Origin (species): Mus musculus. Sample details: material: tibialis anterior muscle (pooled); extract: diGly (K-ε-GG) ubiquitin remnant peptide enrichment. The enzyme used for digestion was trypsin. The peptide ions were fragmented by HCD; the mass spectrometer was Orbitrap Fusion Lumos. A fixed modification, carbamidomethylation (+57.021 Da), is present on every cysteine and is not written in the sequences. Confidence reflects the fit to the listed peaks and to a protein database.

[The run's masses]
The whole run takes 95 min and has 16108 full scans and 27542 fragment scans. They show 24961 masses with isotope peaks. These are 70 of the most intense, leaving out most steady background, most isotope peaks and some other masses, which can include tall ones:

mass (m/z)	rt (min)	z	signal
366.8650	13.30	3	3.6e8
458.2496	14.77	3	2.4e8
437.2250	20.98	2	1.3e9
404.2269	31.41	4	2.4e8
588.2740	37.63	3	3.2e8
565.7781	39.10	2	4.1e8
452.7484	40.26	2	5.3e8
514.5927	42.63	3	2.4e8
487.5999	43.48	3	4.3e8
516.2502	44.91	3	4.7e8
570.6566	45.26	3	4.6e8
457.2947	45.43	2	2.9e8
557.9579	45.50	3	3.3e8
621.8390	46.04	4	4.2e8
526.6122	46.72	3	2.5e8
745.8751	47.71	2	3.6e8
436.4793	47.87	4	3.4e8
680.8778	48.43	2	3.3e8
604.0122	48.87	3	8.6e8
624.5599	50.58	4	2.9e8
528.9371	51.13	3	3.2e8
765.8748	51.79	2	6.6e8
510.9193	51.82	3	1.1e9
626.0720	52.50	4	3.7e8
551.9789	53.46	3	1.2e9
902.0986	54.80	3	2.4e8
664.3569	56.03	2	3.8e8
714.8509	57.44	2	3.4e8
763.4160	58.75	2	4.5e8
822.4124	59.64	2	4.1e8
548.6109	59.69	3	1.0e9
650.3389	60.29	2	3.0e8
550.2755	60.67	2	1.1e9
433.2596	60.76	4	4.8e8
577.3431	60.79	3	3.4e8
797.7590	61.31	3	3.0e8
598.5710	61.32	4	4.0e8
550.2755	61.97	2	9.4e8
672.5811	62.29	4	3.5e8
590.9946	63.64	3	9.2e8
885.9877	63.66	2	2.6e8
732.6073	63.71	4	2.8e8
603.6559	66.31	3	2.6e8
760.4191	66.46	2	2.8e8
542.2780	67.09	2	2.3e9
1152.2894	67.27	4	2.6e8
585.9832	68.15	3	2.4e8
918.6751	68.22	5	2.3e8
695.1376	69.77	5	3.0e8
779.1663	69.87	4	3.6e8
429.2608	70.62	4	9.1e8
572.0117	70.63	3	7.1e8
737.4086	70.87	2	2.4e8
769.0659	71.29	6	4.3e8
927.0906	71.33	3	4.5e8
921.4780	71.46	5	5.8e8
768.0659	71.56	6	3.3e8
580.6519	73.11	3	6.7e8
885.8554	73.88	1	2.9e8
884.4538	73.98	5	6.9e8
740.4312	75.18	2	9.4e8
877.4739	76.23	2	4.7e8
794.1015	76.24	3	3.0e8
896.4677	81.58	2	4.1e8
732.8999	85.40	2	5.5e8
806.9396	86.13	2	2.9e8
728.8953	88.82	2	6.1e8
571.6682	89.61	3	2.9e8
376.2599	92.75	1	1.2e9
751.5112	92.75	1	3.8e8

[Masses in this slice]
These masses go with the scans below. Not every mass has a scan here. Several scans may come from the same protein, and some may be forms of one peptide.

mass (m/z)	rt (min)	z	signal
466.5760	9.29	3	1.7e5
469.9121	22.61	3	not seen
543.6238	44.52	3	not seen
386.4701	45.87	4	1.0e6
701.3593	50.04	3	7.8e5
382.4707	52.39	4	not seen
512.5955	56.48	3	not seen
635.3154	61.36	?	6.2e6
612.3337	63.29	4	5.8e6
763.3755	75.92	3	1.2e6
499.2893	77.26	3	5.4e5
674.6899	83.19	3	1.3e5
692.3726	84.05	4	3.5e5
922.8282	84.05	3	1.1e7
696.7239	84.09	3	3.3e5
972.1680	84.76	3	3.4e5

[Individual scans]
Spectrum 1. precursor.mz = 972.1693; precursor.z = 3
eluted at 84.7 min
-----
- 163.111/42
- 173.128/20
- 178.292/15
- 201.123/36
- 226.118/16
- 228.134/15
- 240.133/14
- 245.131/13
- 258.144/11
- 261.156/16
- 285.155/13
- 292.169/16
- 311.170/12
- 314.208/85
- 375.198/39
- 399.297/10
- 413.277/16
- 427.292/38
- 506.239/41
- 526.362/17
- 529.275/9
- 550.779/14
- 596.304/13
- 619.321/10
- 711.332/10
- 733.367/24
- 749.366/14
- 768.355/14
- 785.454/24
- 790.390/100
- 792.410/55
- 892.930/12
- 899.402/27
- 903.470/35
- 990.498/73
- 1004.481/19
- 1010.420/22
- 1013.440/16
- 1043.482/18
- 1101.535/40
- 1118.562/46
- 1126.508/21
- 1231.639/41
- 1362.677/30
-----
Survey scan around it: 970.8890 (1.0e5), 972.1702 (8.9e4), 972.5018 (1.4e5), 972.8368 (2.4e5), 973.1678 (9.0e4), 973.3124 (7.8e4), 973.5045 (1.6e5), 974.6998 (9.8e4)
Peptide: SLLIVQMGPQEENLMIQSIGNIMNNK
Estimated confidence: 99%
Protein: Ryanodine receptor 1 (Ryr1, E9PZQ0)
Ions assigned:
261.156	y2
375.198	y3
506.239	y4
619.321	y5
733.367	y6
790.390	y7
903.470	y8
990.498	y9
1118.562	y10
1231.639	y11
1362.677	y12
201.123	b2
314.208	b3
427.292	b4
526.362	b5
785.454	b7
1101.535	y10-NH3
550.779	y10-H2O^2
173.128	a2
399.297	a4
226.118	internal PQ
228.134	internal VQ
240.133	internal SIG-H2O
245.131	internal LM
258.144	internal SIG
285.155	internal IGN
711.332	internal PQEENL

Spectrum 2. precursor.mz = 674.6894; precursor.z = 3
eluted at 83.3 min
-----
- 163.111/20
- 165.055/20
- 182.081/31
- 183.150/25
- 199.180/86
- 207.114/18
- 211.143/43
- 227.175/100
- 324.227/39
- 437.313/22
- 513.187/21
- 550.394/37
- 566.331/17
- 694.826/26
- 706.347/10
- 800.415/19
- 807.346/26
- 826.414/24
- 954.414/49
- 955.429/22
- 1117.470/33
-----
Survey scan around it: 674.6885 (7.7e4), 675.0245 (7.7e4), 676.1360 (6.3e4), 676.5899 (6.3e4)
Peptide: ILLPLINQYFTNHCLY
Estimated confidence: 90%
Protein: Ryanodine receptor 1 (Ryr1, E9PZQ0)
Ions assigned:
182.081	y1
807.346	y6
954.414	y7
1117.470	y8
227.175	b2
437.313	b4
550.394	b5
199.180	a2
183.150	internal LP-CO
211.143	internal LP
324.227	internal LLP
513.187	internal TNHC
566.331	internal PLINQ

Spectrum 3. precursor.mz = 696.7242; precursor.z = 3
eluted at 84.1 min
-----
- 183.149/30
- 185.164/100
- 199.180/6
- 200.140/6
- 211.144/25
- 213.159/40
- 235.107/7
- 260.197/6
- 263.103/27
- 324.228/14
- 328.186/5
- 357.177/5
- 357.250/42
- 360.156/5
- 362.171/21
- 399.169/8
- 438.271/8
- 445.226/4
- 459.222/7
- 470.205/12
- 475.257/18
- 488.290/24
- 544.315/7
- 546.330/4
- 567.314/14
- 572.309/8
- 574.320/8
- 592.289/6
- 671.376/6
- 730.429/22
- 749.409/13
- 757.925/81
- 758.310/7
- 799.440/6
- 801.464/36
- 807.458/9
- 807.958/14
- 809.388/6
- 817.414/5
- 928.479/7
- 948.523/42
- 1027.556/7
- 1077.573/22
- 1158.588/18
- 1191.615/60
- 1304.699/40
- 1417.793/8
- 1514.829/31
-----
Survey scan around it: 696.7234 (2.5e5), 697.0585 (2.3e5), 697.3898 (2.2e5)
Peptide: LVFDVPILNEFAK(+114.04)MPLK
Estimated confidence: 99%
Protein: Ryanodine receptor 1 (Ryr1, E9PZQ0)
Ions assigned:
260.197	y2
357.250	y3
488.290	y4
730.429	y5
801.464	y6
948.523	y7
1077.573	y8
1191.615	y9
1304.699	y10
1417.793	y11
1514.829	y12
757.925	y12^2
807.458	y13^2
213.159	b2
475.257	b4
574.320	b5
671.376	b6
749.409	y12-NH3^2
185.164	a2
546.330	a5
183.149	internal PI-CO
211.144	internal PI
235.107	internal FD-CO
263.103	internal FD
324.228	internal PIL
357.177	internal LNE
362.171	internal VFD
438.271	internal PILN
459.222	internal FDVP
567.314	internal PILNE
592.289	internal FAK(+114.04)M
807.958	y13^2 13C

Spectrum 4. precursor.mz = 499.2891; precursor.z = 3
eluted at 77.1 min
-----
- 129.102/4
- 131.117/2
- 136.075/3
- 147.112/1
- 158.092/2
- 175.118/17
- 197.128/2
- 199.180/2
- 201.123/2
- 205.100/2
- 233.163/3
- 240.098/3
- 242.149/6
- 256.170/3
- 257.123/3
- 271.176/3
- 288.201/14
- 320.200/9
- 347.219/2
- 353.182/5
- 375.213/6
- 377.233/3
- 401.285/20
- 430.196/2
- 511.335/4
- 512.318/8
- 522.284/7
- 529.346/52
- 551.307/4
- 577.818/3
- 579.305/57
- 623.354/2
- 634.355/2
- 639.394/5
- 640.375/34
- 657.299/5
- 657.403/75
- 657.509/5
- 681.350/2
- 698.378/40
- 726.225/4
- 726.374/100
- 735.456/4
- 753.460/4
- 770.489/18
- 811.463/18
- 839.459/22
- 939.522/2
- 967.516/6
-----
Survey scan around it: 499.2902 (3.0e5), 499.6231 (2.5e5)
Peptide: RFAFGFLQQLLR
Estimated confidence: 99%
Protein: Ryanodine receptor 1 (Ryr1, E9PZQ0)
Ions assigned:
175.118	y1
288.201	y2
401.285	y3
529.346	y4
657.403	y5
770.489	y6
375.213	b3
522.284	b4
579.305	b5
726.374	b6
839.459	b7
967.516	b8
158.092	y1-NH3
271.176	y2-NH3
511.335	y4-H2O
512.318	y4-NH3
640.375	y5-NH3
753.460	y6-NH3
377.233	y6-NH3^2
347.219	a3
551.307	a5
698.378	a6
811.463	a7
939.522	a8
242.149	internal LQ
257.123	internal QQ

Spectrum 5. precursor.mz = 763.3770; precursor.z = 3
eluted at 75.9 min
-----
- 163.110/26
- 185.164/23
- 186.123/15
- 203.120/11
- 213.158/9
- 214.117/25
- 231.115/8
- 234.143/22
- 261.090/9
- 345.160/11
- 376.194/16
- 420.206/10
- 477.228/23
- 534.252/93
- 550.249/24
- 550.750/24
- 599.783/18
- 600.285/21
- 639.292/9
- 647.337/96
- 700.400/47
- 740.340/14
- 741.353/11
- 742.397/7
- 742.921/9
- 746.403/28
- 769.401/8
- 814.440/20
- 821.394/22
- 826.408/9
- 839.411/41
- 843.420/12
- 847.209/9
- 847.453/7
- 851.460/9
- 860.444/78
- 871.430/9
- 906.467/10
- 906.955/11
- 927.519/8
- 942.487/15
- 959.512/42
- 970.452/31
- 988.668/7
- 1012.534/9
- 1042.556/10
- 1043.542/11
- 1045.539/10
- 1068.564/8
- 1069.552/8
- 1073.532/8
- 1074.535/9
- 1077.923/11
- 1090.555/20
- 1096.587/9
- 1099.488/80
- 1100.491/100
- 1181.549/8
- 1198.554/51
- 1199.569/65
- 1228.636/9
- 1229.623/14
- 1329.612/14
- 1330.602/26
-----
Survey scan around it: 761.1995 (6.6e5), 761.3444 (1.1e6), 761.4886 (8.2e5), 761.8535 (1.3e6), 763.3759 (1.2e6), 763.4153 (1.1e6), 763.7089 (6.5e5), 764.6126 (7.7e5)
Peptide: ALGMHETVMEVMVNVLGGGESK
Estimated confidence: 99%
Protein: Ryanodine receptor 1 (Ryr1, E9PZQ0) (or a close relative)
Ions assigned:
234.143	y2
420.206	y4
477.228	y5
534.252	y6
647.337	y7
746.403	y8
860.444	y9
959.512	y10
1090.555	y11
639.292	b6
740.340	b7
839.411	b8
970.452	b9
1099.488	b10
550.249	b10^2
1198.554	b11
599.783	b11^2
1329.612	b12
821.394	b15^2
843.420	y9-NH3
942.487	y10-NH3
1073.532	y11-NH3
186.123	internal VN-CO
203.120	internal VM-CO
214.117	internal VN
231.115	internal VM
261.090	internal ME
345.160	internal MVN
550.750	b10^2 13C
600.285	b11^2 13C
1074.535	y11-NH3 13C
1100.491	b10 13C
Apparently also in the isolation window: VLDTPGPVLNLRPTDITKDSVTLHWDLPLIDGGSR (5+), giving b2 213.158, y4 376.194, y8 814.440, y9 927.519, y10 1042.556, y11 1228.636

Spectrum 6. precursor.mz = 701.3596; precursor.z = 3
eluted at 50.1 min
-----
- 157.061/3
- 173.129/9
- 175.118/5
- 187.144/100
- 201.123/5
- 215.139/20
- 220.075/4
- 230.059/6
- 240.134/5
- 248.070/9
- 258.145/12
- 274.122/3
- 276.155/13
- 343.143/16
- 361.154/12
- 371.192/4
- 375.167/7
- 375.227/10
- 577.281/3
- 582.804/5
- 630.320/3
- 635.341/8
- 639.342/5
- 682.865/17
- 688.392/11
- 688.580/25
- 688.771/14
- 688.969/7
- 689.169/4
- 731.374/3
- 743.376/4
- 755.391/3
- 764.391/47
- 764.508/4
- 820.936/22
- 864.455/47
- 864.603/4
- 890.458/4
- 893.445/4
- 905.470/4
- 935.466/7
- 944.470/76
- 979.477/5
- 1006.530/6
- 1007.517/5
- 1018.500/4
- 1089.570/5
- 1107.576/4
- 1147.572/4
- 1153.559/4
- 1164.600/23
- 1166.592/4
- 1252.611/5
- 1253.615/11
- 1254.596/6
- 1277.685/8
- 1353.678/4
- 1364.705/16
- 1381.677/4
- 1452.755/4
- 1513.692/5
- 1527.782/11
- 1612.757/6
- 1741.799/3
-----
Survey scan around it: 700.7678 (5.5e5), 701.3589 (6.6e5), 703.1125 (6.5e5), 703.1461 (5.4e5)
Peptide: TLCSIYSLGTTRNPYVEK
Estimated confidence: 99%
Protein: Ryanodine receptor 1 (Ryr1, E9PZQ0)
Ions assigned:
276.155	y2
375.227	y3
635.341	y5
905.470	y7
1006.530	y8
1107.576	y9
1164.600	y10
582.804	y10^2
1277.685	y11
639.342	y11^2
1364.705	y12
682.865	y12^2
1527.782	y13
764.391	y13^2
820.936	y14^2
864.455	y15^2
944.470	y16^2
215.139	b2
375.167	b3
1353.678	b12
258.145	y2-H2O
731.374	y6-H2O
1089.570	y9-H2O
1147.572	y10-NH3
755.391	y13-H2O^2
935.466	y16-H2O^2
187.144	a2
173.129	internal SI-CO
201.123	internal SI
220.075	internal CS-CO
230.059	internal CS-H2O
248.070	internal CS
274.122	internal LC
343.143	internal LCS-H2O
361.154	internal LCS

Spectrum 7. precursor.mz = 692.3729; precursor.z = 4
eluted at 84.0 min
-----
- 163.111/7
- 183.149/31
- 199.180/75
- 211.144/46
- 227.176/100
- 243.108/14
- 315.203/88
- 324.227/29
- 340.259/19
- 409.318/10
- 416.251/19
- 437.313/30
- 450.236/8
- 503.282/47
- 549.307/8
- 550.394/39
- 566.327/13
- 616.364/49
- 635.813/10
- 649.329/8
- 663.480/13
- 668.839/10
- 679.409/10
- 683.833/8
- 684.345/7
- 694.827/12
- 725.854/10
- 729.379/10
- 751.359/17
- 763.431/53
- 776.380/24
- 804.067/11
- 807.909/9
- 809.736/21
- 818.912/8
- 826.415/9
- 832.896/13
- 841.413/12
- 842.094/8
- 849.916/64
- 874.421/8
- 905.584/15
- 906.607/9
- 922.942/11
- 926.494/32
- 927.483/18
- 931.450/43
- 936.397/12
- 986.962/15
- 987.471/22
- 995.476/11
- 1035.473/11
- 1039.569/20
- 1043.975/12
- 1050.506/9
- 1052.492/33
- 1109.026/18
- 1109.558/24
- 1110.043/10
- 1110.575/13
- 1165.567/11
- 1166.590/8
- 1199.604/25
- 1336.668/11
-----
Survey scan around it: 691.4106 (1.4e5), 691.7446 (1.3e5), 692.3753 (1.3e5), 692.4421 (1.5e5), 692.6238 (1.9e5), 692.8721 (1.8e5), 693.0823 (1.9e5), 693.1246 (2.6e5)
Compared with scan 2, the neutral mass is about 744.42 Da heavier. Recurring here: scan 2's b2, b4 and b5. Moved by the same mass: that scan's y1 to 926.494 (y8 here).
Peptide: ILLPLINQYFTNHCLYFLSTPAK
Estimated confidence: 99%
Protein: Ryanodine receptor 1 (Ryr1, E9PZQ0)
Ions assigned:
315.203	y3
416.251	y4
503.282	y5
616.364	y6
763.431	y7
926.494	y8
1039.569	y9
1199.604	y10
1336.668	y11
668.839	y11^2
725.854	y12^2
776.380	y13^2
849.916	y14^2
931.450	y15^2
995.476	y16^2
1052.492	y17^2
1109.026	y18^2
1165.567	y19^2
809.736	y20^3
227.176	b2
340.259	b3
437.313	b4
550.394	b5
663.480	b6
905.584	b8
841.413	y14-NH3^2
922.942	y15-NH3^2
986.962	y16-NH3^2
1043.975	y17-NH3^2
199.180	a2
409.318	a4
183.149	internal LP-CO
211.144	internal LP
243.108	internal NQ
324.227	internal LLP
566.327	internal PLINQ
987.471	y16-NH3^2 13C

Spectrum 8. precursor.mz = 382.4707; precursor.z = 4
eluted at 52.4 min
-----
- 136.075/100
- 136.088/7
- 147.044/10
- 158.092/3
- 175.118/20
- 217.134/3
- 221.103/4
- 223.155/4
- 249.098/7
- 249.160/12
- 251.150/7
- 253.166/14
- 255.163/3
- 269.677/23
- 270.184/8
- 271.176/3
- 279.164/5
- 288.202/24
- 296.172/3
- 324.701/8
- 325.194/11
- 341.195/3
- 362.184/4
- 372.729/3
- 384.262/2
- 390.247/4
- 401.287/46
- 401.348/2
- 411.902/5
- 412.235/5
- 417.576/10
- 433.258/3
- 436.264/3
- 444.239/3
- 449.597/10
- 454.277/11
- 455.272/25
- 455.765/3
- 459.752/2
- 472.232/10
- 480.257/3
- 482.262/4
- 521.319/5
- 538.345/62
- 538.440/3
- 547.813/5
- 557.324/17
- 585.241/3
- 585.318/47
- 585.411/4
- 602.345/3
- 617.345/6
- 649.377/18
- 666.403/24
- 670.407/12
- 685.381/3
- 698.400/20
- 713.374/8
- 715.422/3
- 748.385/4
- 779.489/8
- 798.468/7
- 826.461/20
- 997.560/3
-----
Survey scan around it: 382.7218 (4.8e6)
Peptide: YIRPSMLQHLLR
Estimated confidence: 99%
Protein: Ryanodine receptor 1 (Ryr1, E9PZQ0)
Ions assigned:
175.118	y1
288.202	y2
401.287	y3
538.345	y4
269.677	y4^2
666.403	y5
779.489	y6
390.247	y6^2
455.765	y7^2
997.560	y8
547.813	y9^2
417.576	y10^3
455.272	y11^3
433.258	b3
217.134	b3^2
617.345	b5
748.385	b6
158.092	y1-NH3
271.176	y2-NH3
384.262	y3-NH3
521.319	y4-NH3
649.377	y5-NH3
325.194	y5-NH3^2
249.160	a2
223.155	internal HL-CO
251.150	internal HL
341.195	internal RPS
454.277	internal IRPS
472.232	internal RPSM
136.075	imm. Y

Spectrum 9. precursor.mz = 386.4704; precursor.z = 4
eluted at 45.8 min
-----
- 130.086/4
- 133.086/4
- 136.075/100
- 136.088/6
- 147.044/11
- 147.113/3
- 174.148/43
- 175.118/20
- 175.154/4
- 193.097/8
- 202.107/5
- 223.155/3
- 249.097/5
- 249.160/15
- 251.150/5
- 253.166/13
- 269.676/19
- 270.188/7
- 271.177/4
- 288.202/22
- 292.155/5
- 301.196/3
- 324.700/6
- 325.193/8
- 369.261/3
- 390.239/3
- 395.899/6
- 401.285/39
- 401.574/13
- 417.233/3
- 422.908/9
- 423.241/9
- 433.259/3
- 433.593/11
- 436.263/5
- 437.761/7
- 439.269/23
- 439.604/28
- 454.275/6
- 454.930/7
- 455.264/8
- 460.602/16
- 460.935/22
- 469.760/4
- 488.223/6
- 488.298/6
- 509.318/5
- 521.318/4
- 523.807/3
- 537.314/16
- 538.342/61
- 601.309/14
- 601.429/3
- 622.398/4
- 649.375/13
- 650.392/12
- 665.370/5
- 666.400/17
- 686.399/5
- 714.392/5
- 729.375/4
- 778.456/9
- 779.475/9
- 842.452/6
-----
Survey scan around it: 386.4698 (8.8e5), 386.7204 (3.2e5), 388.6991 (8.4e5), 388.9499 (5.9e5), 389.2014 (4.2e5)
Relative to scan 8, the neutral mass is about 16.00 Da heavier. The peaks in common include scan 8's b3, y1, y2, y3, y4, y4^2, y5 and y6. Shifted by that mass, divided by the ion's charge: that scan's y10^3 to 422.908, y11^3 to 460.602.
Peptide: YIRPSM(+15.99)LQHLLR
Estimated confidence: 99%
Protein: Ryanodine receptor 1 (Ryr1, E9PZQ0)
Ions assigned:
175.118	y1
288.202	y2
401.285	y3
538.342	y4
269.676	y4^2
666.400	y5
779.475	y6
422.908	y10^3
460.602	y11^3
433.259	b3
271.177	y2-NH3
521.318	y4-NH3
649.375	y5-NH3
325.193	y5-NH3^2
249.160	a2
223.155	internal HL-CO
251.150	internal HL
454.275	internal IRPS
136.075	imm. Y
423.241	y10^3 13C
460.935	y11^3 13C

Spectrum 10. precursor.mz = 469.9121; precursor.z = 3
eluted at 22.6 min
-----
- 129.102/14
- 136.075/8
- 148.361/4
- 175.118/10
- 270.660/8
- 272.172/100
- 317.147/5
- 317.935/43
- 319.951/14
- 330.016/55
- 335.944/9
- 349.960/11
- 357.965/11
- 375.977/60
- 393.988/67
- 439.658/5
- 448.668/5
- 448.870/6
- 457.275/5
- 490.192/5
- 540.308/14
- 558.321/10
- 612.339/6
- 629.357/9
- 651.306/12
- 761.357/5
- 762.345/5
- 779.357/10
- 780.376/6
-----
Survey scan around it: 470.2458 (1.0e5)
Peptide: KISQTAQTYDPR
Estimated confidence: 99%
Protein: Ryanodine receptor 1 (Ryr1, E9PZQ0)
Ions assigned:
175.118	y1
272.172	y2
651.306	y5
779.357	y6
457.275	b4
558.321	b5
629.357	b6
317.147	y5-H2O^2
761.357	y6-H2O
762.345	y6-NH3
540.308	b5-H2O
270.660	b5-H2O^2
612.339	b6-NH3
136.075	imm. Y

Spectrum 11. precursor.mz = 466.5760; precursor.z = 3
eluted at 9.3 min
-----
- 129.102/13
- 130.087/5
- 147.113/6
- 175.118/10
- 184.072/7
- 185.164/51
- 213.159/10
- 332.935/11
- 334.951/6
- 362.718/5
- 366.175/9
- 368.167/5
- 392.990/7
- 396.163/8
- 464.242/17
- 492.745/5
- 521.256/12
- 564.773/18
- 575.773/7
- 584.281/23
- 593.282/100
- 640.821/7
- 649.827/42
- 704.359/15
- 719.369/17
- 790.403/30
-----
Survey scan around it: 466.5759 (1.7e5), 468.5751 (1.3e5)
Peptide: VLGSGGHASNK(+114.04)EK
Estimated confidence: 95%
Alternative assignments: VLGSGGHASNKEK(+114.04) - 5%
The peaks do not settle the modification site.
Protein: Ryanodine receptor 1 (Ryr1, E9PZQ0)
Ions assigned for the leading candidate:
147.113	y1
719.369	y5
790.403	y6
492.745	y8^2
521.256	y9^2
564.773	y10^2
593.282	y11^2
649.827	y12^2
213.159	b2
129.102	y1-H2O
130.087	y1-NH3
584.281	y11-H2O^2
640.821	y12-H2O^2
185.164	a2

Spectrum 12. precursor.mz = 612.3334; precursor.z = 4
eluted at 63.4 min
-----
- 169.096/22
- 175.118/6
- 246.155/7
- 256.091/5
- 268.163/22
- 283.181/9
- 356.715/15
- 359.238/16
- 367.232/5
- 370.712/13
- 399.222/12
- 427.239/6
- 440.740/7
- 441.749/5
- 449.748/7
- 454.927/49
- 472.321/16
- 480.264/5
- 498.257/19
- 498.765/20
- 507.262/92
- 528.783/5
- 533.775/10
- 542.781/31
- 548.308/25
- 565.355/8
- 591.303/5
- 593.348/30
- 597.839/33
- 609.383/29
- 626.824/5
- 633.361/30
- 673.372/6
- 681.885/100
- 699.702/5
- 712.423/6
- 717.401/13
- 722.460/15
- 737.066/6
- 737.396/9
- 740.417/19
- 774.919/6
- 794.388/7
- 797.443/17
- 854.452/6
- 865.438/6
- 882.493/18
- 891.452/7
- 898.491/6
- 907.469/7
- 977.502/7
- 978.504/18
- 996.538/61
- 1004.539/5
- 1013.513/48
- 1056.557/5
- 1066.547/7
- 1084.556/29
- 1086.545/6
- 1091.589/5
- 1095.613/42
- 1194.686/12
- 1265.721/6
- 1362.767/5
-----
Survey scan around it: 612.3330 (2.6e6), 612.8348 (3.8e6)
Peptide: HRVSLFGTDAPAVVNCLHILAR
Estimated confidence: 99%
Protein: Ryanodine receptor 1 (Ryr1, E9PZQ0)
Ions assigned:
175.118	y1
246.155	y2
359.238	y3
472.321	y4
609.383	y5
722.460	y6
882.493	y7
441.749	y7^2
996.538	y8
498.765	y8^2
1095.613	y9
548.308	y9^2
1194.686	y10
597.839	y10^2
1265.721	y11
633.361	y11^2
1362.767	y12
681.885	y12^2
454.927	y12^3
717.401	y13^2
774.919	y14^2
480.264	b4
593.348	b5
740.417	b6
370.712	b6^2
797.443	b7
399.222	b7^2
898.491	b8
449.748	b8^2
1013.513	b9
507.262	b9^2
1084.556	b10
542.781	b10^2
591.303	b11^2
626.824	b12^2
673.372	y12-NH3^2
440.740	b8-H2O^2
498.257	b9-H2O^2
1066.547	b10-H2O
533.775	b10-H2O^2
565.355	a5
712.423	a6
1056.557	a10
169.096	internal AP
268.163	internal PAV
367.232	internal PAVV

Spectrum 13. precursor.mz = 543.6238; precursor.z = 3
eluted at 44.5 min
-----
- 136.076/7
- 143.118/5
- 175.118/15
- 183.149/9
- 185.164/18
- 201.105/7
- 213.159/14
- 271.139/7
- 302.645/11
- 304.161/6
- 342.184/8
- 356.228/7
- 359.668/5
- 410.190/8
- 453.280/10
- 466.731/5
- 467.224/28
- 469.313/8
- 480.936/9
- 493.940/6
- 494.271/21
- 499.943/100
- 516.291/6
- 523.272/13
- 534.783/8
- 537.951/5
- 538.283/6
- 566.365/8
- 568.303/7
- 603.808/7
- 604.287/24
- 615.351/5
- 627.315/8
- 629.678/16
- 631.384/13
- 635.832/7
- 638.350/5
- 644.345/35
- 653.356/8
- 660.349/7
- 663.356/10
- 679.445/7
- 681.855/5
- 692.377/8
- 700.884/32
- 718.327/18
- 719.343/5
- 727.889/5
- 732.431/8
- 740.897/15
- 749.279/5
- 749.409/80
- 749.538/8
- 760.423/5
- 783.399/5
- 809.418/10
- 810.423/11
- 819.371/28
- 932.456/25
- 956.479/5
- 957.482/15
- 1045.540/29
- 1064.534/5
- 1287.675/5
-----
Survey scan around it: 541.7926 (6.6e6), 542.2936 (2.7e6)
Peptide: MPLK(+114.04)LLTNHYER
Estimated confidence: 99%
Protein: Ryanodine receptor 1 (Ryr1, E9PZQ0) (or a close relative)
Ions assigned:
175.118	y1
304.161	y2
467.224	y3
604.287	y4
302.645	y4^2
718.327	y5
359.668	y5^2
819.371	y6
410.190	y6^2
932.456	y7
466.731	y7^2
1045.540	y8
523.272	y8^2
1287.675	y9
644.345	y9^2
700.884	y10^2
749.409	y11^2
499.943	y11^3
342.184	b3
663.356	b10^2
635.832	y9-NH3^2
692.377	y10-NH3^2
740.897	y11-NH3^2
201.105	a2
537.951	prec-NH3^3
356.228	internal LK(+114.04)
453.280	internal PLK(+114.04)
469.313	internal LK(+114.04)L
566.365	internal PLK(+114.04)L
679.445	internal PLK(+114.04)LL
136.076	imm. Y
538.283	prec-NH3^3 13C

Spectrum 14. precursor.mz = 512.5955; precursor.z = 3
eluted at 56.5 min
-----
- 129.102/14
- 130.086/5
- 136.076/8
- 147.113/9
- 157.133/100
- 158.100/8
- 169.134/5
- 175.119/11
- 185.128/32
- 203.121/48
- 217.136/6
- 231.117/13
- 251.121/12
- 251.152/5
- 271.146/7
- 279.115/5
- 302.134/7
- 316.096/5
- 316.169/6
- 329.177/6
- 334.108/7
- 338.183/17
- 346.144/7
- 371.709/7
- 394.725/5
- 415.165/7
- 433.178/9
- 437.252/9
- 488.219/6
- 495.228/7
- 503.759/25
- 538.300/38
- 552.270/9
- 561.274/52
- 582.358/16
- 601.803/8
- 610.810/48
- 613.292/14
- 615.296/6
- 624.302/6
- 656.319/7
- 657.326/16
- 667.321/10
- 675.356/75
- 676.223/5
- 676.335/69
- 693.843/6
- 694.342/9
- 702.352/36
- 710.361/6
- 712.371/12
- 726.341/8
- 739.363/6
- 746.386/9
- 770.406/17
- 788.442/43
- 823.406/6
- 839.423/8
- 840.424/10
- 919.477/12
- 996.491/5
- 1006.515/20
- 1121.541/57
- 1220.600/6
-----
Peptide: AIMVDSMLHTVYR
Estimated confidence: 99%
Protein: Ryanodine receptor 1 (Ryr1, E9PZQ0)
Ions assigned:
175.119	y1
338.183	y2
437.252	y3
538.300	y4
675.356	y5
788.442	y6
394.725	y6^2
919.477	y7
1006.515	y8
503.759	y8^2
1121.541	y9
561.274	y9^2
1220.600	y10
610.810	y10^2
676.335	y11^2
185.128	b2
316.169	b3
329.177	y5-H2O^2
552.270	y9-H2O^2
601.803	y10-H2O^2
667.321	y11-H2O^2
157.133	a2
203.121	internal MV-CO
231.117	internal MV
251.152	internal LH
302.134	internal VDS
316.096	internal DSM-H2O
334.108	internal DSM
346.144	internal MVD
433.178	internal MVDS
136.076	imm. Y

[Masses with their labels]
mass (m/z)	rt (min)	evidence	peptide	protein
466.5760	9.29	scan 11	VLGSGGHASNK(+114.04)EK (site uncertain)	Ryr1
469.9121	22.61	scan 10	KISQTAQTYDPR	Ryr1
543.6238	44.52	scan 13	MPLK(+114.04)LLTNHYER	Ryr1 (or a close relative)
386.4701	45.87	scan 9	YIRPSM(+15.99)LQHLLR	Ryr1
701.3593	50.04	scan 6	TLCSIYSLGTTRNPYVEK	Ryr1
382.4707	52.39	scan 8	YIRPSMLQHLLR	Ryr1
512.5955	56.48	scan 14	AIMVDSMLHTVYR	Ryr1
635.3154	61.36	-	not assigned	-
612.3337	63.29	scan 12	HRVSLFGTDAPAVVNCLHILAR	Ryr1
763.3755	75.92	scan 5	ALGMHETVMEVMVNVLGGGESK	Ryr1 (or a close relative)
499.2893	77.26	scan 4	RFAFGFLQQLLR	Ryr1
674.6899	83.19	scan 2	ILLPLINQYFTNHCLY	Ryr1
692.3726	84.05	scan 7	ILLPLINQYFTNHCLYFLSTPAK	Ryr1
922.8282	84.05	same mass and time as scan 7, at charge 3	ILLPLINQYFTNHCLYFLSTPAK	Ryr1
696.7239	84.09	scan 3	LVFDVPILNEFAK(+114.04)MPLK	Ryr1
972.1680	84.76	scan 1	SLLIVQMGPQEENLMIQSIGNIMNNK	Ryr1

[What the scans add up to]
- Scans 1, 2, 3, 4, 5, 6, 7, 8, 9, 10, 11, 12, 13 and 14: 13 peptides of Ryanodine receptor 1 (Ryr1, E9PZQ0). These scans cover residues 2165-2190, 2201-2222, 2577-2589, 2614-2625, 2627-2651, 2842-2853, 2955-2966, 3002-3037, 3053-3074 and 3169-3186 of its 5035 residues. 2 of the peptides could also come from a close relative.